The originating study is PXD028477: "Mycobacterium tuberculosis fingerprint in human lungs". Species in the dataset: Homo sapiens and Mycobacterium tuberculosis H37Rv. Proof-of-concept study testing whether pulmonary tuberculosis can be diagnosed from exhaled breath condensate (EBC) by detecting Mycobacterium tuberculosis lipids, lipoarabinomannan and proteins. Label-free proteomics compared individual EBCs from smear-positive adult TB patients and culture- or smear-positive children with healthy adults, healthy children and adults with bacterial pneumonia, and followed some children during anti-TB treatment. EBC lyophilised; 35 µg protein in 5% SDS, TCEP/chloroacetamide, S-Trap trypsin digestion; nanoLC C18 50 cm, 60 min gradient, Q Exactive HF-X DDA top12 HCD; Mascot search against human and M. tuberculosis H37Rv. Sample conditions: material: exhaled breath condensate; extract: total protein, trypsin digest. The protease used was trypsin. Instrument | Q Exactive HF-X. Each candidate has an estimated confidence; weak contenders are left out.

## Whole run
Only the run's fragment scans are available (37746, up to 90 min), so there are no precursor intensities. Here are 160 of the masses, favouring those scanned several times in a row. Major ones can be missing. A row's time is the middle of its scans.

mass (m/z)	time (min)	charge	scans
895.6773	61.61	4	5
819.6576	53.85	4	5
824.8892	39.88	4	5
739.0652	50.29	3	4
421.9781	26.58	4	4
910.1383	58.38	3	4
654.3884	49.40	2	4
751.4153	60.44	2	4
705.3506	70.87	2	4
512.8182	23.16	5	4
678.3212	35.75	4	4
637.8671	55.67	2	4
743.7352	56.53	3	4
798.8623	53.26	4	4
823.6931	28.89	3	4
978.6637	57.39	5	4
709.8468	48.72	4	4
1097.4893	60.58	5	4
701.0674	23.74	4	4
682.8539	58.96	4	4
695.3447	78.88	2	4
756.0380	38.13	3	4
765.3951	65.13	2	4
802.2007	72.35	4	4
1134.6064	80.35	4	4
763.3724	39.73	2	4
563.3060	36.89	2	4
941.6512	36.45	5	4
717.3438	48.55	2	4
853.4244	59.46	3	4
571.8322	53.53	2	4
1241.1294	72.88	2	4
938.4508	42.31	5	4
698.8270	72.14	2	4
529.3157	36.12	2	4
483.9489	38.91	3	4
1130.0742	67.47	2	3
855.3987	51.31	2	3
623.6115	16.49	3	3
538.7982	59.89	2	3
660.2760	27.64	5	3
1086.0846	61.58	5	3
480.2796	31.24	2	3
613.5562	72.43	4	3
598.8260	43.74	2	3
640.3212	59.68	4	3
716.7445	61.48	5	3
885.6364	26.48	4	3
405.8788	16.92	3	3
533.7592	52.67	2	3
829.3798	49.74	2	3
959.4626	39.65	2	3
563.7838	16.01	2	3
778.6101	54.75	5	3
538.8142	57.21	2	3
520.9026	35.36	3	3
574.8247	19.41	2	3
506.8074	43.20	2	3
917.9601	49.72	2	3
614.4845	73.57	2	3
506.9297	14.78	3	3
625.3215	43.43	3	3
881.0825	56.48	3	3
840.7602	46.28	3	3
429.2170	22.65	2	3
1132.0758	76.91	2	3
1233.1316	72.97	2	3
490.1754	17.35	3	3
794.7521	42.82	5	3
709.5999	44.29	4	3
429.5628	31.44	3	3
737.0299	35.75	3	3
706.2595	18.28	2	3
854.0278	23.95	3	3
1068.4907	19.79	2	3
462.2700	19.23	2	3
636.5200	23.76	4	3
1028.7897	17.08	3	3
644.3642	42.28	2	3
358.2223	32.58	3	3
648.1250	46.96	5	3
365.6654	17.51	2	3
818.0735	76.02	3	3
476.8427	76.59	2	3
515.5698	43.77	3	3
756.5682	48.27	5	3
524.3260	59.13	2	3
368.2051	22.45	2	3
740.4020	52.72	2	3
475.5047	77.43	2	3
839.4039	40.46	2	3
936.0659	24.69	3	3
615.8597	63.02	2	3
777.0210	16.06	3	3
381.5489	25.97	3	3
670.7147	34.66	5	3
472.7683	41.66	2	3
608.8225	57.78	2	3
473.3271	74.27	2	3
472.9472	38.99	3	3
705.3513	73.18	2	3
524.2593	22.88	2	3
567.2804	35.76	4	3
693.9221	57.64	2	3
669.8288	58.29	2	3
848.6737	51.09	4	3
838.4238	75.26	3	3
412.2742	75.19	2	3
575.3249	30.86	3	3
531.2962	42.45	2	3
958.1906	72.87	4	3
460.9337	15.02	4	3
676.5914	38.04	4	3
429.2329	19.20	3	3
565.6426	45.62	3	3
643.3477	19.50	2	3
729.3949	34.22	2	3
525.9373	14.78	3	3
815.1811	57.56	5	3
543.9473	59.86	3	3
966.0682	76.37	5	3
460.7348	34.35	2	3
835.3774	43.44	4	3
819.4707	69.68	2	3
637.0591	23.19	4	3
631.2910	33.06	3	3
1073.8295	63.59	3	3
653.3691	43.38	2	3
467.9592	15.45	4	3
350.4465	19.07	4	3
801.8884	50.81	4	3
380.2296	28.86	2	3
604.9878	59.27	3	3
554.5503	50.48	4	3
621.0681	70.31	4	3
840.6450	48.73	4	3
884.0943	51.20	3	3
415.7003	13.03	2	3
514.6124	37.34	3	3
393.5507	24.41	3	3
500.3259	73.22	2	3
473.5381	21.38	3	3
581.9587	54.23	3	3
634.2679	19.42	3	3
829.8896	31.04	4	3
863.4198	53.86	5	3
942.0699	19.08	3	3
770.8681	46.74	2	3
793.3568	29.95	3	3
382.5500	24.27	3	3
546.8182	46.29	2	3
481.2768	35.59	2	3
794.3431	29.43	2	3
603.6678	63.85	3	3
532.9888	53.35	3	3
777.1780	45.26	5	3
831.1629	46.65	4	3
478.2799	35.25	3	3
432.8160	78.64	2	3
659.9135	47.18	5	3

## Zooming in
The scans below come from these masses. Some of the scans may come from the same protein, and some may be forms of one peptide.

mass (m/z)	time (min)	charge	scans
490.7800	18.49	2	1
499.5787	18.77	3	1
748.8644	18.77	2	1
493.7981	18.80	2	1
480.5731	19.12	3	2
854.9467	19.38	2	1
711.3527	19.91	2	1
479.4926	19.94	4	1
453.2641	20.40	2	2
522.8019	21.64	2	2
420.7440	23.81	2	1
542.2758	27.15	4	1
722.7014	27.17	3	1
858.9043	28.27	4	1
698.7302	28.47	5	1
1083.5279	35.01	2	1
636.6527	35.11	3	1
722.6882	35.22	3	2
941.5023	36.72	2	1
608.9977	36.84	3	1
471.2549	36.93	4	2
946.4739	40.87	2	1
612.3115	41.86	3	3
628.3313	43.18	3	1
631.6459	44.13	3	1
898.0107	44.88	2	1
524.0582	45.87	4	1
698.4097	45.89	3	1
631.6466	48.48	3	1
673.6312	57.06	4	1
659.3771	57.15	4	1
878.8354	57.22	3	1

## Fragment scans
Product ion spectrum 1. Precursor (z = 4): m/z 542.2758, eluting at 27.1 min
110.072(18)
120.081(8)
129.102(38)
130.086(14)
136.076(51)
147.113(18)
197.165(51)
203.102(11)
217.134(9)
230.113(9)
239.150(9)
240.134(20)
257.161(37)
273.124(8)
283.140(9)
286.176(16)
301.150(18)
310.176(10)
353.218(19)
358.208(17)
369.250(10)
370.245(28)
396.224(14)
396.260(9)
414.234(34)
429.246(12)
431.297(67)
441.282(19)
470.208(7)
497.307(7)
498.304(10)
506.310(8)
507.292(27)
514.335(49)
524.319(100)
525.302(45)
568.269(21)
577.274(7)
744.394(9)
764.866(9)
Peaks accounted for:
y1-H2O 129.102
y1-NH3 130.086
immonium Y 136.076
y1 147.113
a2 203.102
Sequence: TEGDGVYTLNDK[Carbamidomethyl]KQWINK
Certainty: 10%
Could also be: TEGDGVYTLNDKK[Carbamidomethyl]QWINK (10%); [Carbamidomethyl]-TEGDGVYTLNDKKQWINK (5%)
Protein: Haptoglobin (HP, P00738) (or a close relative), if the peptide is right

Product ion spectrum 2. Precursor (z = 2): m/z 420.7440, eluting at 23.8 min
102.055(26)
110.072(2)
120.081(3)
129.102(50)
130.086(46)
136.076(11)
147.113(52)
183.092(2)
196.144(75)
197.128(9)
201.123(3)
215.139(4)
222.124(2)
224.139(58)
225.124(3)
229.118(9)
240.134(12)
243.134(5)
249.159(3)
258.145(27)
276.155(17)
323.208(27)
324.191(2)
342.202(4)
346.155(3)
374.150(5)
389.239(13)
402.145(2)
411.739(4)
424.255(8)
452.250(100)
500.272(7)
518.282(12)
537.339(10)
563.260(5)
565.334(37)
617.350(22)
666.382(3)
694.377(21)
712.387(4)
Peaks accounted for: nothing assigned
Sequence: no confident match

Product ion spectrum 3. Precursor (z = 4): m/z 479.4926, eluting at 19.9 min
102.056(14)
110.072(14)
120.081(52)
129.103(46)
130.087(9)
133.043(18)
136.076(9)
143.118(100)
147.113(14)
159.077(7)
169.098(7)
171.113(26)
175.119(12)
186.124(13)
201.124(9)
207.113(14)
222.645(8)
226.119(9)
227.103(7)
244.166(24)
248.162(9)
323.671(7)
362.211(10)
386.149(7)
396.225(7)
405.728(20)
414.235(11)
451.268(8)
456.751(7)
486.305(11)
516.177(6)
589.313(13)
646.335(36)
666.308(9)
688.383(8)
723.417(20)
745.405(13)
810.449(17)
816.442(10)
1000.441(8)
Peaks accounted for:
immonium E 102.056
y1-H2O 129.103
y1-NH3 130.087
immonium C(cam) 133.043
a2 143.118
y1 147.113
b2 171.113
internal PE 227.103
y2 244.166
y5^2 323.671
internal GDKL 414.235
y4 486.305
internal PEC[Carbamidomethyl]E 516.177
y5 646.335
y11^2 666.308
y6 745.405
y7 816.442
Sequence: AVGDKLPEC[Carbamidomethyl]EAVC[Carbamidomethyl]GK[Carbamidomethyl]PK
Certainty: 75%
Could also be: none close
Protein: Haptoglobin (HP, P00738) (or a close relative), if the peptide is right

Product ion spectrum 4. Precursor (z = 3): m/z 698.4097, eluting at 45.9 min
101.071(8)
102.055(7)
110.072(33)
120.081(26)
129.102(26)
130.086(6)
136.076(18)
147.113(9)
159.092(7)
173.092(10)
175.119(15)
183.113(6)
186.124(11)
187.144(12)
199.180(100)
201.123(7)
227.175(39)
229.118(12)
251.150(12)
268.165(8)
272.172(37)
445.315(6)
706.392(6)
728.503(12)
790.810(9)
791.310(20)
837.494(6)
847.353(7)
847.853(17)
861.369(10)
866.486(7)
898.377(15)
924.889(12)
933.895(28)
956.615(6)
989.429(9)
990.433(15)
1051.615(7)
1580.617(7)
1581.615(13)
Peaks accounted for:
immonium Q 101.071
immonium H 110.072
y1-H2O 129.102
y1-NH3 130.086
immonium Y 136.076
y1 147.113
y3 445.315
y6 728.503
y8 956.615
Sequence: VVLHPNYSQVDIGLIK[Carbamidomethyl]LK
Certainty: 40%
Could also be: none close
Protein: Haptoglobin (HP, P00738), if the peptide is right

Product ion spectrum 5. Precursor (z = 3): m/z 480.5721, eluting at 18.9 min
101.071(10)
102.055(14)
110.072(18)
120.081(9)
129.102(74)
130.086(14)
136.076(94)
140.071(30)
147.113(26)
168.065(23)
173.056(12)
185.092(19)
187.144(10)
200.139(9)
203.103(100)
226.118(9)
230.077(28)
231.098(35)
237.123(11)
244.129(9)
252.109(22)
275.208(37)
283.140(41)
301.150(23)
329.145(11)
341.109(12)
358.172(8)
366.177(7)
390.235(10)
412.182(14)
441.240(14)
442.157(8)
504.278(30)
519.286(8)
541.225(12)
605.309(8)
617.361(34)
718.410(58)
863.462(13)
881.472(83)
Peaks accounted for:
immonium E 102.055
y1-H2O 129.102
y1-NH3 130.086
immonium Y 136.076
y1 147.113
internal GD 173.056
a2 203.103
internal ND 230.077
b2 231.098
y4-NH3^2 244.129
y2 275.208
internal GDGV 329.145
internal NDK 358.172
y3 390.235
y7^2 441.240
b5-H2O 442.157
y4 504.278
y9^2 519.286
b6-H2O 541.225
y11^2 605.309
y5 617.361
y6 718.410
y7-H2O 863.462
y7 881.472
Sequence: TEGDGVYTLNDKK
Certainty: 99%
Could also be: none close
Protein: Haptoglobin (HP, P00738) (or a close relative)

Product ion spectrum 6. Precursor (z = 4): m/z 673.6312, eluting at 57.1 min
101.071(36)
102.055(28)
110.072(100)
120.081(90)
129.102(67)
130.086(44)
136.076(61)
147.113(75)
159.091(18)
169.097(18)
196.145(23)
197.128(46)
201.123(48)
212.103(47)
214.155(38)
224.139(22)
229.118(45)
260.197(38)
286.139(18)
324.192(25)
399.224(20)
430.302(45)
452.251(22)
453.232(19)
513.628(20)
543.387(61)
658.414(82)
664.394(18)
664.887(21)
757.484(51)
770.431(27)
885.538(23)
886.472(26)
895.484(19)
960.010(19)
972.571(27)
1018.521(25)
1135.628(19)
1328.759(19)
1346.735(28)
Peaks accounted for:
a1 101.071
immonium E 102.055
immonium H 110.072
y1-H2O 129.102
y1-NH3 130.086
immonium Y 136.076
y1 147.113
internal VE-CO 201.123
internal PN 212.103
a2 214.155
b2-H2O 224.139
internal VE 229.118
y2 260.197
internal DIG 286.139
b3-NH3 324.192
internal DIGL 399.224
y4 430.302
b4-H2O 452.251
b4-NH3 453.232
y5 543.387
y6 658.414
b11-H2O^2 664.394
b11-NH3^2 664.887
y7 757.484
b13-NH3^2 770.431
y8 885.538
b15-NH3^2 895.484
y9 972.571
y10 1135.628
b11-NH3 1328.759
y12 1346.735
Sequence: QLVEIEK[Carbamidomethyl]VVLHPNYSQVDIGLIK
Certainty: 30%
Could also be: QLVEIEKVVLH[Carbamidomethyl]PNYSQVDIGLIK (5%)
Protein: Haptoglobin (HP, P00738), if the peptide is right

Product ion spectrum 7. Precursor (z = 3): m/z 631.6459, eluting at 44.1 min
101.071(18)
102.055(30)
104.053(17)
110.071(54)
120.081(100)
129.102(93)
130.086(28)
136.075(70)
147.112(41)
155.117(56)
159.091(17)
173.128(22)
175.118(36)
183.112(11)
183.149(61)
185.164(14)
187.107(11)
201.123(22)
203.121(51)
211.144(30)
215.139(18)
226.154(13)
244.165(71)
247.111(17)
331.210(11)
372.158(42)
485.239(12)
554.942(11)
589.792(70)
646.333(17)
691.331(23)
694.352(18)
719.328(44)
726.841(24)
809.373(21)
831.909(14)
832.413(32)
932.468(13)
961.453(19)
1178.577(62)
Peaks accounted for:
immonium E 102.055
immonium M 104.053
immonium Y 136.075
y1 175.118
a2 203.121
y3 331.210
y14^3 554.942
y6 694.352
y12^2 726.841
y7 809.373
y14^2 831.909
Sequence: VMPIC[Carbamidomethyl]LPSK[Carboxymethyl]DYAEVGR
Certainty: 35%
Could also be: none close
Protein: Haptoglobin (HP, P00738), if the peptide is right

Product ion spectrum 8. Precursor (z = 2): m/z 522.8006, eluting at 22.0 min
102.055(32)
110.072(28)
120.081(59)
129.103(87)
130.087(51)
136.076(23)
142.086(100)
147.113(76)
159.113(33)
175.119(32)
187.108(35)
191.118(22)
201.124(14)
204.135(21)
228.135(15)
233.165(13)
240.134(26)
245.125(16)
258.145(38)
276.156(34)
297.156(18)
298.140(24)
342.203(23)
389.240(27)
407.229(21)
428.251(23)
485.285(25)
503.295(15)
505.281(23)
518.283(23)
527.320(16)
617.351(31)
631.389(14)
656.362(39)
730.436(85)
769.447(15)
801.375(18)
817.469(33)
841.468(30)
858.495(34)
Peaks accounted for:
immonium E 102.055
y1-H2O 129.103
y1-NH3 130.087
y1 147.113
a1 159.113
y2-H2O 258.145
y2 276.156
b2-H2O 297.156
b2-NH3 298.140
internal LVE 342.203
y3 389.240
b3 428.251
y4 518.283
b4 527.320
y5 617.351
b5 656.362
y6 730.436
b6 769.447
y7-NH3 841.468
y7 858.495
Sequence: K[Carboxymethyl]QLVEIEK
Certainty: 75%
Could also be: none close
Protein: Haptoglobin (HP, P00738) (or a close relative), if the peptide is right

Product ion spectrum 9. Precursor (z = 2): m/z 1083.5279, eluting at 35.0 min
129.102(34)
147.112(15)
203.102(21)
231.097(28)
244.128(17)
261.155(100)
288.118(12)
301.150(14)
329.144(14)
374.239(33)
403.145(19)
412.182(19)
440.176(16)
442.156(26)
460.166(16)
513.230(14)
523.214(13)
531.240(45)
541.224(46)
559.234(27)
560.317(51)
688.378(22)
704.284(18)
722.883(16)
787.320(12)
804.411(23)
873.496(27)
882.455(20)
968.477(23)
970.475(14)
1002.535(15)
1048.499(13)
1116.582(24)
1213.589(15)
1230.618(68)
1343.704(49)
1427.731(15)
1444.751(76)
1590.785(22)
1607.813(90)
Peaks accounted for:
y1-H2O 129.102
y1 147.112
a2 203.102
b2 231.097
y2-NH3 244.128
y2 261.155
b3 288.118
internal GDGV 329.144
y3 374.239
b4 403.145
b5-H2O 442.156
b5 460.166
a6 531.240
b6-H2O 541.224
b6 559.234
y4 560.317
y5 688.378
b7-H2O 704.284
y11^2 722.883
y12^2 804.411
y6 873.496
y14^2 882.455
y16^2 968.477
y7 1002.535
y8 1116.582
y9-NH3 1213.589
y9 1230.618
y10 1343.704
y11-NH3 1427.731
y11 1444.751
y12-NH3 1590.785
y12 1607.813
Sequence: TEGDGVYTLNNEK[Carbamidomethyl]QWINK
Certainty: 90%
Could also be: none close
Protein: Haptoglobin (HP, P00738)

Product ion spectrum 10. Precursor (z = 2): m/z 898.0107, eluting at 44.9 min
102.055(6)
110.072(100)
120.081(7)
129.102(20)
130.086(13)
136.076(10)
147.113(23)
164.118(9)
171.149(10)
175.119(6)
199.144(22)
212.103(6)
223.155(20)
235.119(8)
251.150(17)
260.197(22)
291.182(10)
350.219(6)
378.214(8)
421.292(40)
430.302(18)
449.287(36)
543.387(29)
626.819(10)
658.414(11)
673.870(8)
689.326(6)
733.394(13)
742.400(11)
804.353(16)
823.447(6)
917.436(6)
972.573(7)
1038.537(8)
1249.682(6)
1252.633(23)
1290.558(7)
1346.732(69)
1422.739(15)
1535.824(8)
Peaks accounted for:
immonium H 110.072
y1-H2O 129.102
y1-NH3 130.086
immonium Y 136.076
y1 147.113
a2 171.149
b2 199.144
internal PN 212.103
internal LH-CO 223.155
internal HP 235.119
internal LH 251.150
y2 260.197
internal VLH 350.219
a4 421.292
y4 430.302
b4 449.287
y5 543.387
b11^2 626.819
y6 658.414
y12^2 673.870
internal PNYSQV 689.326
y13-H2O^2 733.394
y13^2 742.400
b7 823.447
y9 972.573
b9 1038.537
y11 1249.682
b11 1252.633
y12 1346.732
b13 1422.739
b14 1535.824
Sequence: VVLHPNYSQVDIGLIK
Certainty: 99%
Could also be: none close
Protein: Haptoglobin (HP, P00738)

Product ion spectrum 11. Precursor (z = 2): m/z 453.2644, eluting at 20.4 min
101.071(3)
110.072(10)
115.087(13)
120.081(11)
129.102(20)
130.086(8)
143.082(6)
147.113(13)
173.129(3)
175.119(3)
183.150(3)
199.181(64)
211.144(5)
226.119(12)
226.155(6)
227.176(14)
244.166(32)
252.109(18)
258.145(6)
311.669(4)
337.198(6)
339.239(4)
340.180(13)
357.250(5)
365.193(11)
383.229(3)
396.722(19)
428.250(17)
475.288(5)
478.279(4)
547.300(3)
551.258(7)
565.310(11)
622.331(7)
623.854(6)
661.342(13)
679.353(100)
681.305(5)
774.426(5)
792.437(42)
Peaks accounted for:
immonium H 110.072
y1-H2O 129.102
y1-NH3 130.086
y1 147.113
a2 199.181
b2 227.176
internal GGH 252.109
y6^2 311.669
y7^2 340.180
internal LGGH 365.193
y8^2 396.722
y4 428.250
b5 478.279
y5-H2O 547.300
y5 565.310
y6 622.331
y7-H2O 661.342
y7 679.353
y8-H2O 774.426
y8 792.437
Sequence: ILGGHLD[Dehydrated]AK
Certainty: 85%
Could also be: none close
Protein: Haptoglobin (HP, P00738) (or a close relative)

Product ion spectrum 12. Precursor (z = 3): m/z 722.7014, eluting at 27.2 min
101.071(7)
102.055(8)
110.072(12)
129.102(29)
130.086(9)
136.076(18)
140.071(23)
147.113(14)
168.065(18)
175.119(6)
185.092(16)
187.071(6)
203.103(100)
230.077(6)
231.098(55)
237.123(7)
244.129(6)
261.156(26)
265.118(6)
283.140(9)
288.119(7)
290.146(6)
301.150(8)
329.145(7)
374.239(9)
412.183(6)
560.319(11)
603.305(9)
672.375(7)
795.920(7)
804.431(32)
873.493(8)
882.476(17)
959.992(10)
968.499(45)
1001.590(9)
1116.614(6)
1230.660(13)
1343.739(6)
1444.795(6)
Compared with scan 5, this peptide measures about 726.39 Da heavier. Shared peaks include that scan's b2 and y1. Moved by the same mass: that scan's y2 to 1001.590 (y7 here), y3 to 1116.614 (y8 here), y4 to 1230.660 (y9 here), y5 to 1343.739 (y10 here), y6 to 1444.795 (y11 here).
Peaks accounted for:
immonium Q 101.071
immonium E 102.055
y1-H2O 129.102
y1-NH3 130.086
immonium Y 136.076
y1 147.113
internal EG 187.071
a2 203.103
internal ND 230.077
b2 231.098
internal YT-CO 237.123
y2-NH3 244.129
y2 261.156
internal YT 265.118
b3 288.119
internal GDGV 329.145
y3 374.239
y4 560.319
y10^2 672.375
y12-NH3^2 795.920
y12^2 804.431
y6 873.493
y14^2 882.476
y16-NH3^2 959.992
y16^2 968.499
y7 1001.590
y8 1116.614
y9 1230.660
y10 1343.739
y11 1444.795
Sequence: TEGDGVYTLNDKK[Carbamidomethyl]QWINK
Certainty: 70%
Could also be: none close
Protein: Haptoglobin (HP, P00738) (or a close relative), if the peptide is right

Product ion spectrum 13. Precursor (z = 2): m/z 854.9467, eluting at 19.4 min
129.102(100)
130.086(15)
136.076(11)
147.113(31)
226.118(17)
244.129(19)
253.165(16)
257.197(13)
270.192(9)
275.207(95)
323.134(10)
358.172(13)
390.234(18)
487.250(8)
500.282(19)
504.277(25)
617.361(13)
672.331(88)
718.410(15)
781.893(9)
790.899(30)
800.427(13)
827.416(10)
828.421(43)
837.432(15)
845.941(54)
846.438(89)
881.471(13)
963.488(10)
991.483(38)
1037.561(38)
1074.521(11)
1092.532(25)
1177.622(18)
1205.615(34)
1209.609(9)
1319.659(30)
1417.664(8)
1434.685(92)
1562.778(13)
Compared with scan 5, the neutral mass is about 269.18 Da heavier. Shared peaks include scan 5's y1, y2, y3, y4, y5, y6 and y7. Shifted by that mass: that scan's b2 to 500.282 (b4 here).
Peaks accounted for:
y1-H2O 129.102
y1-NH3 130.086
immonium Y 136.076
y1 147.113
internal DK 244.129
b2-NH3 253.165
y2-H2O 257.197
b2 270.192
y2 275.207
internal NDK 358.172
y3 390.234
y4-NH3 487.250
b4 500.282
y4 504.277
y5 617.361
b6 672.331
y6 718.410
b14^2 781.893
a8 800.427
b8 828.421
parent-H2O^2 845.941
parent-NH3^2 846.438
y7 881.471
a9 963.488
b9 991.483
y9 1037.561
b10-H2O 1074.521
b10 1092.532
a11 1177.622
b11 1205.615
y11 1209.609
b12 1319.659
b13-NH3 1417.664
b13 1434.685
b14 1562.778
Sequence: LRTEGDGVYTLNDKK
Certainty: 99%
Could also be: none close
Protein: Haptoglobin (HP, P00738) (or a close relative)

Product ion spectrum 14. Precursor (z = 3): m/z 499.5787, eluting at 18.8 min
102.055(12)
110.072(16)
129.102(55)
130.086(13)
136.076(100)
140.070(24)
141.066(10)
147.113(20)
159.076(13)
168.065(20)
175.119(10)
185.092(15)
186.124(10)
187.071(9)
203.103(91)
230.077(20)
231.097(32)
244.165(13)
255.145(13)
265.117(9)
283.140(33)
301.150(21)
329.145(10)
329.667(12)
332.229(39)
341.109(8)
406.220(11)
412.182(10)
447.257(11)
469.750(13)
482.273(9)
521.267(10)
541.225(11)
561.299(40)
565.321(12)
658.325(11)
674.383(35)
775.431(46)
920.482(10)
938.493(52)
Relative to scan 5, this peptide measures about 57.02 Da heavier. The peaks in common include scan 5's b2 and y1. Shifted by that mass: that scan's y2 to 332.229, y3 to 447.257, y4 to 561.299, y5 to 674.383, y6 to 775.431.
Peaks accounted for:
immonium E 102.055
y1-H2O 129.102
y1-NH3 130.086
immonium Y 136.076
y1 147.113
internal EG-CO 159.076
internal EG 187.071
a2 203.103
internal ND 230.077
b2 231.097
internal YT 265.117
internal DK[Carbamidomethyl] 301.150
internal GDGV 329.145
y2 332.229
y3 447.257
y7^2 469.750
b6-H2O 541.225
y4 561.299
y5 674.383
y6 775.431
y7-H2O 920.482
y7 938.493
Sequence: TEGDGVYTLNDK[Carbamidomethyl]K
Certainty: 90%
Could also be: none close
Protein: Haptoglobin (HP, P00738) (or a close relative)

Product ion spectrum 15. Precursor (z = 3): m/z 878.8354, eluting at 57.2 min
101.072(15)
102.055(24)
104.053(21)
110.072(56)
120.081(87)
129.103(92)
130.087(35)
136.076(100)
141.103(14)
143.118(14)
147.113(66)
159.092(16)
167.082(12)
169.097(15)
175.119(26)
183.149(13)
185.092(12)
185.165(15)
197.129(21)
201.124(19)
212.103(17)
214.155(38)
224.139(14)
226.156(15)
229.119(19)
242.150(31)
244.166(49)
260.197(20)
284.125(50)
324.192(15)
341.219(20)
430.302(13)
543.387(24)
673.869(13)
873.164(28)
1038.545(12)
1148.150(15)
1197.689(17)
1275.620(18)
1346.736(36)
Compared with scan 10, this peptide measures about 839.48 Da heavier. The peaks in common include that scan's y1, y2, y4, y5, y12 and y12^2.
Peaks accounted for:
a1 101.072
immonium E 102.055
immonium H 110.072
y1-H2O 129.103
y1-NH3 130.087
immonium Y 136.076
y1 147.113
internal VE-CO 201.124
internal PN 212.103
a2 214.155
b2-H2O 224.139
internal VE 229.119
b2 242.150
y2 260.197
b3-NH3 324.192
b3 341.219
y4 430.302
y5 543.387
y12^2 673.869
parent-NH3^3 873.164
y12 1346.736
Sequence: QLVEIEKVVLHPNYSQVDIGLIK
Certainty: 90%
Could also be: none close
Protein: Haptoglobin (HP, P00738)

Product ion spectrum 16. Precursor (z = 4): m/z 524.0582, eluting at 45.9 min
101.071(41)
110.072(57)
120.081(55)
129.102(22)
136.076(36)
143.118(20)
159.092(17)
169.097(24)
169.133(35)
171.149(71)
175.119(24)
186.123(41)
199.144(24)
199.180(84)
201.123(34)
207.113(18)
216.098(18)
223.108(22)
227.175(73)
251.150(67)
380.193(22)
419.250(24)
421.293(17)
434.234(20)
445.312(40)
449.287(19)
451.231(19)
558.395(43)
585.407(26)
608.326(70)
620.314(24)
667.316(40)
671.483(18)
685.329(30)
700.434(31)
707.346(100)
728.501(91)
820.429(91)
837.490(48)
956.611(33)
Peaks accounted for:
immonium Q 101.071
immonium H 110.072
y1-H2O 129.102
immonium Y 136.076
a2 171.149
b2 199.144
y7^2 421.293
y3 445.312
b4 449.287
y4 558.395
y5 671.483
y6 728.501
y8 956.611
Sequence: VVLHPNYSQVDIGLIK[Carbamidomethyl]LK
Certainty: 30%
Could also be: VVLHPNYSQVDIGLIKLK[Carbamidomethyl] (5%)
Protein: Haptoglobin (HP, P00738), if the peptide is right

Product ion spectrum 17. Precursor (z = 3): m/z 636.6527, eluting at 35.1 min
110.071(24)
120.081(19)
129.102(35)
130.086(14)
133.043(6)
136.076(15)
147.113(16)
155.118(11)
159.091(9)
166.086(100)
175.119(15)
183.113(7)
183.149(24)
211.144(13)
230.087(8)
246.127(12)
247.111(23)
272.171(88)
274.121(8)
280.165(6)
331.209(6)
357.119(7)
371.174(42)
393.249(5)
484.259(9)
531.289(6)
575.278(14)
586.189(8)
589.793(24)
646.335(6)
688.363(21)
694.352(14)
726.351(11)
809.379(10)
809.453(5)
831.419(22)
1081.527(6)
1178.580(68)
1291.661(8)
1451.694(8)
Peaks accounted for:
immonium C(cam) 133.043
immonium Y 136.076
y1 175.119
b2-CH4SO 183.113
b2 247.111
b3-CH4SO 280.165
y3 331.209
internal PIC[Carbamidomethyl] 371.174
b4-CH4SO 393.249
internal PIC[Carbamidomethyl]L 484.259
y5 531.289
y10^2 589.793
y11^2 646.335
y6 694.352
y12^2 726.351
y7 809.379
y14^2 831.419
y9 1081.527
y10 1178.580
y11 1291.661
y12 1451.694
Sequence: VM[Oxidation]PIC[Carbamidomethyl]LPSK[Carbamidomethyl]DYAEVGR
Certainty: 75%
Could also be: none close
Protein: Haptoglobin (HP, P00738), if the peptide is right

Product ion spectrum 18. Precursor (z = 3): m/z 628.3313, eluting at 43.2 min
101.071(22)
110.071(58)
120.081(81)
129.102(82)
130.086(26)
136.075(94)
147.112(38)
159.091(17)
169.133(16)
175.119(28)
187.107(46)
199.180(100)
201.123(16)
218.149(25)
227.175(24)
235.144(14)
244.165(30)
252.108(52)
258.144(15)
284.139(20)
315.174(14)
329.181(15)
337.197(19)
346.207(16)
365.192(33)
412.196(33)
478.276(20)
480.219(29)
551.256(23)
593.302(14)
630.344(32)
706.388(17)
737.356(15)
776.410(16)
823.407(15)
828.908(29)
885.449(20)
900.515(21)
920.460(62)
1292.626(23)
Relative to scan 11, this peptide measures about 977.46 Da heavier. Shared peaks include scan 11's b2, b5 and y1. Moved by the same mass, divided by the ion's charge: that scan's y7^2 to 828.908 (y15^2 here), y8^2 to 885.449 (y16^2 here).
Peaks accounted for:
immonium Q 101.071
immonium H 110.071
immonium F 120.081
y1-H2O 129.102
y1-NH3 130.086
y1 147.112
immonium W 159.091
a2 199.180
y2-NH3 201.123
y2 218.149
b2 227.175
internal GGH 252.108
internal AK[Carboxymethyl] 258.144
internal PW 284.139
y5^2 315.174
y3-NH3 329.181
y3 346.207
internal LGGH 365.192
internal PWQ 412.196
b5 478.276
b7 706.388
y6 776.410
y15^2 828.908
y16^2 885.449
y8 920.460
y11 1292.626
Sequence: ILGGHLDAK[Carboxymethyl]GSFPWQAK
Certainty: 75%
Could also be: none close
Protein: Haptoglobin (HP, P00738) (or a close relative), if the peptide is right

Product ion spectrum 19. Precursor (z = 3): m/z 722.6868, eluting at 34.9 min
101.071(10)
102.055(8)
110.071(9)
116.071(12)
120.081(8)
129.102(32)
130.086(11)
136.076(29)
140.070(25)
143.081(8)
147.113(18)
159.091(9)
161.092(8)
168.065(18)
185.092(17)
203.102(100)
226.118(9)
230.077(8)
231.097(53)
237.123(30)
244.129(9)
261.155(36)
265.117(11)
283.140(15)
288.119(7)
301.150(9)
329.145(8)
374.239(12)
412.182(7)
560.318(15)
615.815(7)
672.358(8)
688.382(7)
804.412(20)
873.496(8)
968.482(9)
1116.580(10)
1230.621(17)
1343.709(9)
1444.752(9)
The same neutral mass as scan 9, at another charge and at about the same time. Recurring here: that scan's y5, y6, y8, y9, y10, y11, y12^2 and y16^2.
Peaks accounted for:
immonium Q 101.071
immonium E 102.055
y1-H2O 129.102
y1-NH3 130.086
immonium Y 136.076
y1 147.113
immonium W 159.091
a2 203.102
internal GDG 230.077
b2 231.097
internal YT-CO 237.123
y2-NH3 244.129
y2 261.155
internal YT 265.117
b3 288.119
internal GDGV 329.145
y3 374.239
y4 560.318
y9^2 615.815
y10^2 672.358
y5 688.382
y12^2 804.412
y6 873.496
y16^2 968.482
y8 1116.580
y9 1230.621
y10 1343.709
y11 1444.752
Sequence: TEGDGVYTLNNEK[Carbamidomethyl]QWINK
Certainty: 90%
Could also be: none close
Protein: Haptoglobin (HP, P00738)

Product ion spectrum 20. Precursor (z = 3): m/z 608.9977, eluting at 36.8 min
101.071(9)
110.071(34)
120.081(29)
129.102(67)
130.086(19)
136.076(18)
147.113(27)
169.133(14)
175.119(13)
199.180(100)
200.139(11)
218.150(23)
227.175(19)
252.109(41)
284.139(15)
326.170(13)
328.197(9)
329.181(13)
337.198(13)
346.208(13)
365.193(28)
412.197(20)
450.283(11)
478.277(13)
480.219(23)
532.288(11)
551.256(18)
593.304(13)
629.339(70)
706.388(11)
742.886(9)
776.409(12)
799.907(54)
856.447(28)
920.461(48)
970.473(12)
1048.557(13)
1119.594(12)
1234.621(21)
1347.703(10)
Relative to scan 11, this peptide measures about 919.46 Da heavier. Shared peaks include that scan's b2, b5 and y1. Moved by the same mass, divided by the ion's charge: scan 11's y4 to 1347.703 (y12 here), y7^2 to 799.907 (y15^2 here), y8^2 to 856.447 (y16^2 here).
Peaks accounted for:
immonium Q 101.071
immonium H 110.071
immonium F 120.081
y1-H2O 129.102
y1-NH3 130.086
y1 147.113
a2 199.180
y2-H2O 200.139
y2 218.150
b2 227.175
internal GGH 252.109
internal PW 284.139
y3-H2O 328.197
y3-NH3 329.181
y3 346.208
internal LGGH 365.193
internal PWQ 412.197
a5 450.283
b5 478.277
y4 532.288
y5 629.339
b7 706.388
y13^2 742.886
y6 776.409
y15^2 799.907
y16^2 856.447
y8 920.461
y9 1048.557
y10 1119.594
y11 1234.621
y12 1347.703
Sequence: ILGGHLDAKGSFPWQAK
Certainty: 99%
Could also be: none close
Protein: Haptoglobin (HP, P00738) (or a close relative)

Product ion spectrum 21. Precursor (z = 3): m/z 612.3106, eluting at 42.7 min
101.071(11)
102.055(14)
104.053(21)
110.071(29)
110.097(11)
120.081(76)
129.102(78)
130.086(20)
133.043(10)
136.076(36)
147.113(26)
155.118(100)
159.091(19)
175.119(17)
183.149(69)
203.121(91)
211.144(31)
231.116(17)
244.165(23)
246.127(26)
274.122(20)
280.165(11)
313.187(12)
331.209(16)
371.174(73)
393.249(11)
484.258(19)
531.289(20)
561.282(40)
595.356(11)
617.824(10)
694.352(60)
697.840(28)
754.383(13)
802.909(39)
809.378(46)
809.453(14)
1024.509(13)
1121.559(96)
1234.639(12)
Peaks accounted for:
immonium E 102.055
immonium M 104.053
immonium C(cam) 133.043
immonium Y 136.076
y1 175.119
internal PI-CO 183.149
a2 203.121
internal PI 211.144
b2 231.116
internal IC[Carbamidomethyl]-CO 246.127
internal IC[Carbamidomethyl] 274.122
internal PSK 313.187
y3 331.209
internal PIC[Carbamidomethyl] 371.174
internal PIC[Carbamidomethyl]L 484.258
y5 531.289
y10^2 561.282
y11^2 617.824
y6 694.352
y12^2 697.840
y13^2 754.383
y14^2 802.909
y7 809.378
y9 1024.509
y10 1121.559
y11 1234.639
Sequence: VMPIC[Carbamidomethyl]LPSKDYAEVGR
Certainty: 99%
Could also be: none close
Protein: Haptoglobin (HP, P00738)

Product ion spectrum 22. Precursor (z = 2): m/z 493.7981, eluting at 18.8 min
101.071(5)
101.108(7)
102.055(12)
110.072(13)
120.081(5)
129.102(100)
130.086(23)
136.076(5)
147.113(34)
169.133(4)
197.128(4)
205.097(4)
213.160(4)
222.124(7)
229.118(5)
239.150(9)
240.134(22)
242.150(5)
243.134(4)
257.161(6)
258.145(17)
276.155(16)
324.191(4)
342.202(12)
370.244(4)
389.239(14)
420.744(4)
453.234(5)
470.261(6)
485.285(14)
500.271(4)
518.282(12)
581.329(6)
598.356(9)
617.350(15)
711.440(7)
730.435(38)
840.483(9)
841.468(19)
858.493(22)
Peaks accounted for:
immonium Q 101.071
a1 101.108
immonium E 102.055
y1-H2O 129.102
y1-NH3 130.086
y1 147.113
internal LV 213.160
internal VE 229.118
b2-H2O 239.150
b2-NH3 240.134
internal QL 242.150
internal EI 243.134
b2 257.161
y2-H2O 258.145
y2 276.155
internal LVE-H2O 324.191
internal LVE 342.202
b3 370.244
y3 389.239
b7^2 420.744
internal QLVE 470.261
parent-NH3^2 485.285
y4-H2O 500.271
y4 518.282
b5-NH3 581.329
b5 598.356
y5 617.350
b6 711.440
y6 730.435
b7 840.483
y7-NH3 841.468
y7 858.493
Sequence: KQLVEIEK
Certainty: 99%
Could also be: none close
Protein: Haptoglobin (HP, P00738) (or a close relative)

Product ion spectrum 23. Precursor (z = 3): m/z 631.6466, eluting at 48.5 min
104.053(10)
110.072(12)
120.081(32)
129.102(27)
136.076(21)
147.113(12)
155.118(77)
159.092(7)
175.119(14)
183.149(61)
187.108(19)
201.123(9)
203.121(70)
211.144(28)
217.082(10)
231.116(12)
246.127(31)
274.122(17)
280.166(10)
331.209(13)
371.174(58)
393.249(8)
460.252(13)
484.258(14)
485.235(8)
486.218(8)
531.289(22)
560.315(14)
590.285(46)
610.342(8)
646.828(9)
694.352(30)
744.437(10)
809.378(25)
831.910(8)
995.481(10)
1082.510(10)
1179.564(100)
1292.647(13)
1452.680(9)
Relative to scan 21, the neutral mass is about 58.01 Da heavier. Recurring here: scan 21's b2, y1, y3, y5, y6 and y7. Moved by the same mass, divided by the ion's charge: scan 21's y9 to 1082.510, y10 to 1179.564, y10^2 to 590.285, y11 to 1292.647, y11^2 to 646.828.
Peaks accounted for:
immonium M 104.053
immonium Y 136.076
y1 175.119
internal PI-CO 183.149
a2 203.121
internal PI 211.144
b2 231.116
internal IC[Carbamidomethyl]-CO 246.127
internal IC[Carbamidomethyl] 274.122
y3 331.209
internal PIC[Carbamidomethyl] 371.174
y4 460.252
internal PIC[Carbamidomethyl]L 484.258
internal PSK[Carboxymethyl]D 486.218
y5 531.289
y10^2 590.285
y11^2 646.828
y6 694.352
y7 809.378
y14^2 831.910
y8 995.481
y9 1082.510
y10 1179.564
y11 1292.647
y12 1452.680
Sequence: VMPIC[Carbamidomethyl]LPSK[Carboxymethyl]DYAEVGR
Certainty: 75%
Could also be: none close
Protein: Haptoglobin (HP, P00738), if the peptide is right

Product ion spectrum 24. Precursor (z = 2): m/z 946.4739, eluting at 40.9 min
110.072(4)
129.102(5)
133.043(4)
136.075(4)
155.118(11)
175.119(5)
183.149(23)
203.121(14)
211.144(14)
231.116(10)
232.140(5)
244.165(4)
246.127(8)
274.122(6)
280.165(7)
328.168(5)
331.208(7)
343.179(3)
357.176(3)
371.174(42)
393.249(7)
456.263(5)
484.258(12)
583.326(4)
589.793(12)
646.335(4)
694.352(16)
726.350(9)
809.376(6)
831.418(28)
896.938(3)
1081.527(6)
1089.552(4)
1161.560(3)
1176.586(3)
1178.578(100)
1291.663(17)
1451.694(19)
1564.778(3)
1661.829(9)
Compared with scan 21, the neutral mass is about 57.02 Da heavier. Recurring here: that scan's b2, y1, y3, y6 and y7. Shifted by that mass, divided by the ion's charge: that scan's y9 to 1081.527, y10 to 1178.578, y10^2 to 589.793, y11 to 1291.663, y11^2 to 646.335.
Peaks accounted for:
immonium C(cam) 133.043
immonium Y 136.075
y1 175.119
internal PI-CO 183.149
a2 203.121
internal PI 211.144
b2 231.116
y2 232.140
internal IC[Carbamidomethyl]-CO 246.127
internal IC[Carbamidomethyl] 274.122
b3 328.168
y3 331.208
internal AEVG 357.176
internal PIC[Carbamidomethyl] 371.174
internal PIC[Carbamidomethyl]L 484.258
y10^2 589.793
y11^2 646.335
y6 694.352
y12^2 726.350
y7 809.376
y14^2 831.418
y15^2 896.938
y9 1081.527
y10-NH3 1161.560
y10 1178.578
y11 1291.663
y12 1451.694
y13 1564.778
y14 1661.829
Sequence: VMPIC[Carbamidomethyl]LPSK[Carbamidomethyl]DYAEVGR
Certainty: 75%
Could also be: none close
Protein: Haptoglobin (HP, P00738), if the peptide is right

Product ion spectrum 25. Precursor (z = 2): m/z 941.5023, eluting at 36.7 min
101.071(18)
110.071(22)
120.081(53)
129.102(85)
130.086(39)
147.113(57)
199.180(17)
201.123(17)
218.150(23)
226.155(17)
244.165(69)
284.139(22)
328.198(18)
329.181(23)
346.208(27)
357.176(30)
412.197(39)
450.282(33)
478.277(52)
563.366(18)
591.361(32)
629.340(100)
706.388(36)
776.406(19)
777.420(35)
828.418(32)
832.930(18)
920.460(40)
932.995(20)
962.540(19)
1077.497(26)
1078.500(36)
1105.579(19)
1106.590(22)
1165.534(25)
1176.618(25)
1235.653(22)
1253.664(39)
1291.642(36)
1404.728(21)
Compared with scan 20, this peptide measures about 57.02 Da heavier. Shared peaks include scan 20's b5, b7, y1, y2, y3, y5, y6 and y8. Shifted by that mass, divided by the ion's charge: that scan's y9 to 1105.579, y10 to 1176.618, y11 to 1291.642, y12 to 1404.728, y15^2 to 828.418.
Peaks accounted for:
immonium Q 101.071
immonium H 110.071
immonium F 120.081
y1-H2O 129.102
y1-NH3 130.086
y1 147.113
a2 199.180
y2-NH3 201.123
y2 218.150
internal PW 284.139
y3-H2O 328.198
y3-NH3 329.181
y3 346.208
internal PWQ 412.197
a5 450.282
b5 478.277
a6 563.366
b6 591.361
y5 629.340
b7 706.388
y6 776.406
b8 777.420
y15^2 828.418
b15^2 832.930
y8 920.460
parent-NH3^2 932.995
b9 962.540
y9 1105.579
b11 1106.590
y10 1176.618
b12-H2O 1235.653
b12 1253.664
y11 1291.642
y12 1404.728
Sequence: ILGGHLDAK[Carbamidomethyl]GSFPWQAK
Certainty: 75%
Could also be: none close
Protein: Haptoglobin (HP, P00738) (or a close relative), if the peptide is right

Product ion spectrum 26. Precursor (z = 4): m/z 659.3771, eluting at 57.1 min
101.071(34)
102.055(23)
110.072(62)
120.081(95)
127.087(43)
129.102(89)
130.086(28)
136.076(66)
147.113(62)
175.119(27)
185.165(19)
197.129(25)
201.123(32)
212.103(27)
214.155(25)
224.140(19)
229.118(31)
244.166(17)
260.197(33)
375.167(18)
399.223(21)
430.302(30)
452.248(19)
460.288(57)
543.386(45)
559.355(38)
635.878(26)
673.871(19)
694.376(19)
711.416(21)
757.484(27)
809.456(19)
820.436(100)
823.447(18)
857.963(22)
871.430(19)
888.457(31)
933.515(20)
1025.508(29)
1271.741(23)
The same neutral mass as scan 15, at another charge and at about the same time. Recurring here: that scan's y1, y2, y4, y5 and y12^2.
Peaks accounted for:
a1 101.071
immonium E 102.055
immonium H 110.072
y1-H2O 129.102
y1-NH3 130.086
immonium Y 136.076
y1 147.113
internal VE-CO 201.123
internal PN 212.103
a2 214.155
b2-H2O 224.140
internal VE 229.118
y2 260.197
internal PNY 375.167
internal DIGL 399.223
y4 430.302
b4-H2O 452.248
y5 543.386
b11-H2O^2 635.878
y12^2 673.871
b6-H2O 694.376
y7 757.484
b11-NH3 1271.741
Sequence: QLVEIEKVVLHPNYSQVDIGLIK
Certainty: 90%
Could also be: none close
Protein: Haptoglobin (HP, P00738)

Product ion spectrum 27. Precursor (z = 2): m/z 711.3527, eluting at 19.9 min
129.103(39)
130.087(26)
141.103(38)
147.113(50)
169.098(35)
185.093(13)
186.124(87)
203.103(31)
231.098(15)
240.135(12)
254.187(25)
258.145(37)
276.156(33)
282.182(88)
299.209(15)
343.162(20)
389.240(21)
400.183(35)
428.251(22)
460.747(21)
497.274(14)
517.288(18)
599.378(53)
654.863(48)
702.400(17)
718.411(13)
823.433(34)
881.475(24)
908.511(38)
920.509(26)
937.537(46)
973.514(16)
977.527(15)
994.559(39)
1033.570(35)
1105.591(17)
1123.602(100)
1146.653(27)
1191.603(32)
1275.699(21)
Peaks accounted for:
y1-H2O 129.103
y1-NH3 130.087
y1 147.113
a2 203.103
b2 231.098
y6 718.411
y7 881.475
y11 1191.603
Sequence: TEGD[Dehydrated]GVYTLNDKK
Certainty: 35%
Could also be: none close
Protein: Haptoglobin (HP, P00738) (or a close relative), if the peptide is right

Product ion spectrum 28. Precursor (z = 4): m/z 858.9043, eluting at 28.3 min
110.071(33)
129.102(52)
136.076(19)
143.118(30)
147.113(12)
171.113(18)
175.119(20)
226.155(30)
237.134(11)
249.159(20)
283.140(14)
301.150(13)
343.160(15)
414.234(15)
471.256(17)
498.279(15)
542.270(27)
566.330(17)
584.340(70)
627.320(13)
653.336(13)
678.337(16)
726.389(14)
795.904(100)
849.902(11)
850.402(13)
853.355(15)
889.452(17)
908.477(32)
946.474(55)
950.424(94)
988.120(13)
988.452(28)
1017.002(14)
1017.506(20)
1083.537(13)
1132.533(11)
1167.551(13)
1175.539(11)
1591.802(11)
Peaks accounted for:
immonium H 110.071
immonium Y 136.076
a2 143.118
b2 171.113
y1 175.119
internal PK 226.155
internal GDK 301.150
b4 343.160
internal GDKL 414.234
b5 471.256
y4 498.279
y9^2 542.270
b6-H2O 566.330
b6 584.340
y5 627.320
y18^3 678.337
y6 726.389
y14^2 795.904
y7 889.452
y16^2 908.477
y8 946.474
y25^3 950.424
y26^3 988.120
y26^3 iso1 988.452
y18^2 1017.002
y18^2 iso1 1017.506
y9 1083.537
y21^2 1167.551
b22^2 1175.539
Sequence: AVGDKLPEC[Carbamidomethyl]EADDGC[Carbamidomethyl]PKPPEIAHGYVEHSVR
Certainty: 99%
Could also be: none close
Protein: Haptoglobin (HP, P00738)

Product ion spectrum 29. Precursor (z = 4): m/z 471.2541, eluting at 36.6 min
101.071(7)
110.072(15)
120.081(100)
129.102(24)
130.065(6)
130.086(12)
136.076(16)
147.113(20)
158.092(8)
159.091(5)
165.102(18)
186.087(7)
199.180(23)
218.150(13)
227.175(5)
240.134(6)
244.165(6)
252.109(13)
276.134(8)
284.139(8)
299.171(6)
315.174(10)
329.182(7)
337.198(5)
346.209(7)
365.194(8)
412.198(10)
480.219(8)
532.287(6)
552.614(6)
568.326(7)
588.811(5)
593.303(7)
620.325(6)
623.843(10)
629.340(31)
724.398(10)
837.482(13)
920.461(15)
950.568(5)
Against scan 20, this peptide measures about 57.02 Da heavier. Shared peaks include that scan's b2, y1, y2, y3, y4, y5 and y8.
Peaks accounted for:
immonium Q 101.071
immonium H 110.072
immonium F 120.081
y1-H2O 129.102
y1-NH3 130.086
y1 147.113
immonium W 159.091
a2 199.180
y2 218.150
b2 227.175
internal GGH 252.109
internal PW 284.139
y5^2 315.174
y3-NH3 329.182
y3 346.209
internal LGGH 365.194
internal PWQ 412.198
y4 532.287
y15^3 552.614
y10^2 588.811
y5 629.340
y8 920.461
Sequence: ILGGHLDAK[Carbamidomethyl]GSFPWQAK
Certainty: 70%
Could also be: none close
Protein: Haptoglobin (HP, P00738) (or a close relative), if the peptide is right

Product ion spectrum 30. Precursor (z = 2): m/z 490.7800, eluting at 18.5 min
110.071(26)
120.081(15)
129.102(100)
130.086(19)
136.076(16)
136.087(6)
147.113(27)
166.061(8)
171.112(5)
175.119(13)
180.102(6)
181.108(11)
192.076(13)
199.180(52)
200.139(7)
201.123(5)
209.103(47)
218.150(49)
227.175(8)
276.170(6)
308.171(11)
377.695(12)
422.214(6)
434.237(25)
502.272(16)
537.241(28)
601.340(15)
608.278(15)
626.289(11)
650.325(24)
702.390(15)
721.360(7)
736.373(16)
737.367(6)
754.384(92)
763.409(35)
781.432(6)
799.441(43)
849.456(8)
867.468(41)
Relative to scan 11, the neutral mass is about 75.03 Da heavier. Recurring here: scan 11's b2 and y1. Moved by the same mass, divided by the ion's charge: scan 11's y7 to 754.384, y7^2 to 377.695, y8 to 867.468, y8^2 to 434.237.
Peaks accounted for:
immonium H 110.071
y1-H2O 129.102
y1-NH3 130.086
y1 147.113
internal LG 171.112
a2 199.180
y2-H2O 200.139
y2-NH3 201.123
y2 218.150
b2 227.175
internal H[Carbamidomethyl]L 308.171
y7^2 377.695
internal LGGH[Carbamidomethyl] 422.214
y8^2 434.237
y7-H2O 736.373
y7 754.384
b7 763.409
y8-H2O 849.456
y8 867.468
Sequence: ILGGH[Carbamidomethyl]LDAK
Certainty: 55%
Could also be: ILGGHLD[Carbamidomethyl]AK (10%)
Protein: Haptoglobin (HP, P00738) (or a close relative), if the peptide is right

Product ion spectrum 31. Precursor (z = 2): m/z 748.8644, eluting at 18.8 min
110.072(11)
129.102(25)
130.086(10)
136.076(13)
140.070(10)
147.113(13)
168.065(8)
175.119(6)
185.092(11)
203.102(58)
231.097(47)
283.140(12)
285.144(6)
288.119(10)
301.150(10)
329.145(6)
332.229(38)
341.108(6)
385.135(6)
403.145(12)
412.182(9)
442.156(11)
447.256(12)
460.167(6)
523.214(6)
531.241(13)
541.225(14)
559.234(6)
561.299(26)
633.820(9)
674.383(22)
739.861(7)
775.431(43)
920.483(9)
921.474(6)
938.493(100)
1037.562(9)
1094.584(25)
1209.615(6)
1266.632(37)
The same neutral mass as scan 14, at another charge and at about the same time. The peaks in common include scan 14's b2, y1, y2, y3, y4, y5, y6 and y7.
Peaks accounted for:
y1-H2O 129.102
y1-NH3 130.086
immonium Y 136.076
y1 147.113
a2 203.102
b2 231.097
b3 288.119
internal DK[Carbamidomethyl] 301.150
internal GDGV 329.145
y2 332.229
b4-H2O 385.135
b4 403.145
b5-H2O 442.156
y3 447.256
b5 460.167
a6 531.241
b6-H2O 541.225
b6 559.234
y4 561.299
y11^2 633.820
y5 674.383
parent-H2O^2 739.861
y6 775.431
y7-H2O 920.483
y7-NH3 921.474
y7 938.493
y8 1037.562
y9 1094.584
y10 1209.615
y11 1266.632
Sequence: TEGDGVYTLNDK[Carbamidomethyl]K
Certainty: 90%
Could also be: none close
Protein: Haptoglobin (HP, P00738) (or a close relative)

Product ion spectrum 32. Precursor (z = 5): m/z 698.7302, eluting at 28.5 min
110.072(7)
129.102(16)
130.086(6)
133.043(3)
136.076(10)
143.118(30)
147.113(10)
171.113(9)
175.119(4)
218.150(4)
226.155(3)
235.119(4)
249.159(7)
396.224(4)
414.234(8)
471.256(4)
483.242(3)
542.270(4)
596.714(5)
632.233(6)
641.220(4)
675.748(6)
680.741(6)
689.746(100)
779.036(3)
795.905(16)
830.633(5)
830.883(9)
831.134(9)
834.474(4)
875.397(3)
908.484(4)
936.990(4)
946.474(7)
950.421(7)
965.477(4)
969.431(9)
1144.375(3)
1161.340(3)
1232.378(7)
Peaks accounted for:
immonium H 110.072
immonium C(cam) 133.043
immonium Y 136.076
a2 143.118
b2 171.113
y1 175.119
internal GDKL 414.234
b5 471.256
y9^2 542.270
y14^2 795.905
y16^2 936.990
y8 946.474
b17^2 950.421
y25^3 969.431
Sequence: AVGDKLPEC[Carbamidomethyl]EADDGC[Carbamidomethyl]PK[Carbamidomethyl]PPEIAHGYVEHSVR
Certainty: 35%
Could also be: none close
Protein: Haptoglobin (HP, P00738), if the peptide is right

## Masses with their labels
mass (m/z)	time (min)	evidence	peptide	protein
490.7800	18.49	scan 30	ILGGH[Carbamidomethyl]LDAK (uncertain)	HP (or a close relative), if the peptide is right
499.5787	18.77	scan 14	TEGDGVYTLNDK[Carbamidomethyl]K	HP (or a close relative)
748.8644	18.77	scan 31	TEGDGVYTLNDK[Carbamidomethyl]K	HP (or a close relative)
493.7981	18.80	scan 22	KQLVEIEK	HP (or a close relative)
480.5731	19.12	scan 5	TEGDGVYTLNDKK	HP (or a close relative)
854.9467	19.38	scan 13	LRTEGDGVYTLNDKK	HP (or a close relative)
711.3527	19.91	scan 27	TEGD[Dehydrated]GVYTLNDKK (only a guess)	HP (or a close relative), if the peptide is right
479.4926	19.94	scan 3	AVGDKLPEC[Carbamidomethyl]EAVC[Carbamidomethyl]GK[Carbamidomethyl]PK (uncertain)	HP (or a close relative), if the peptide is right
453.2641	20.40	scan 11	ILGGHLD[Dehydrated]AK	HP (or a close relative)
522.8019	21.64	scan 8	K[Carboxymethyl]QLVEIEK (uncertain)	HP (or a close relative), if the peptide is right
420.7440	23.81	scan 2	unknown	-
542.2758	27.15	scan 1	TEGDGVYTLNDK[Carbamidomethyl]KQWINK (only a guess)	HP (or a close relative), if the peptide is right
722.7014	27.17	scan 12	TEGDGVYTLNDKK[Carbamidomethyl]QWINK (uncertain)	HP (or a close relative), if the peptide is right
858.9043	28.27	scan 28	AVGDKLPEC[Carbamidomethyl]EADDGC[Carbamidomethyl]PKPPEIAHGYVEHSVR	HP
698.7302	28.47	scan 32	AVGDKLPEC[Carbamidomethyl]EADDGC[Carbamidomethyl]PK[Carbamidomethyl]PPEIAHGYVEHSVR (only a guess)	HP, if the peptide is right
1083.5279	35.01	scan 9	TEGDGVYTLNNEK[Carbamidomethyl]QWINK	HP
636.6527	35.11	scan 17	VM[Oxidation]PIC[Carbamidomethyl]LPSK[Carbamidomethyl]DYAEVGR (uncertain)	HP, if the peptide is right
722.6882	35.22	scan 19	TEGDGVYTLNNEK[Carbamidomethyl]QWINK	HP
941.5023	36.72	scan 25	ILGGHLDAK[Carbamidomethyl]GSFPWQAK (uncertain)	HP (or a close relative), if the peptide is right
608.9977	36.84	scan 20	ILGGHLDAKGSFPWQAK	HP (or a close relative)
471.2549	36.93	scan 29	ILGGHLDAK[Carbamidomethyl]GSFPWQAK (uncertain)	HP (or a close relative), if the peptide is right
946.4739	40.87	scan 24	VMPIC[Carbamidomethyl]LPSK[Carbamidomethyl]DYAEVGR (uncertain)	HP, if the peptide is right
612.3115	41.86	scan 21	VMPIC[Carbamidomethyl]LPSKDYAEVGR	HP
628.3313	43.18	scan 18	ILGGHLDAK[Carboxymethyl]GSFPWQAK (uncertain)	HP (or a close relative), if the peptide is right
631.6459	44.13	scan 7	VMPIC[Carbamidomethyl]LPSK[Carboxymethyl]DYAEVGR (only a guess)	HP, if the peptide is right
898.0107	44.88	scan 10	VVLHPNYSQVDIGLIK	HP
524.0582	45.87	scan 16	VVLHPNYSQVDIGLIK[Carbamidomethyl]LK (only a guess)	HP, if the peptide is right
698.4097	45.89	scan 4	VVLHPNYSQVDIGLIK[Carbamidomethyl]LK (only a guess)	HP, if the peptide is right
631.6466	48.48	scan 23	VMPIC[Carbamidomethyl]LPSK[Carboxymethyl]DYAEVGR (uncertain)	HP, if the peptide is right
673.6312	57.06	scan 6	QLVEIEK[Carbamidomethyl]VVLHPNYSQVDIGLIK (only a guess)	HP, if the peptide is right
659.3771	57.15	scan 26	QLVEIEKVVLHPNYSQVDIGLIK	HP
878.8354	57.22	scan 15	QLVEIEKVVLHPNYSQVDIGLIK	HP

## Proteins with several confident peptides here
- Scans 5, 9, 10, 11, 13, 14, 15, 19, 20, 21, 22, 26, 28 and 31: 10 peptides of Haptoglobin (HP, P00738). These scans cover residues 58-72, 78-108, 119-136, 162-178, 228-251 and 262-277 of its 406 residues. 5 of the peptides could also come from a close relative. Scans 1, 3, 4, 6, 7, 8, 12, 16, 17, 18, 23, 24, 25, 27, 29, 30 and 32 may belong here too.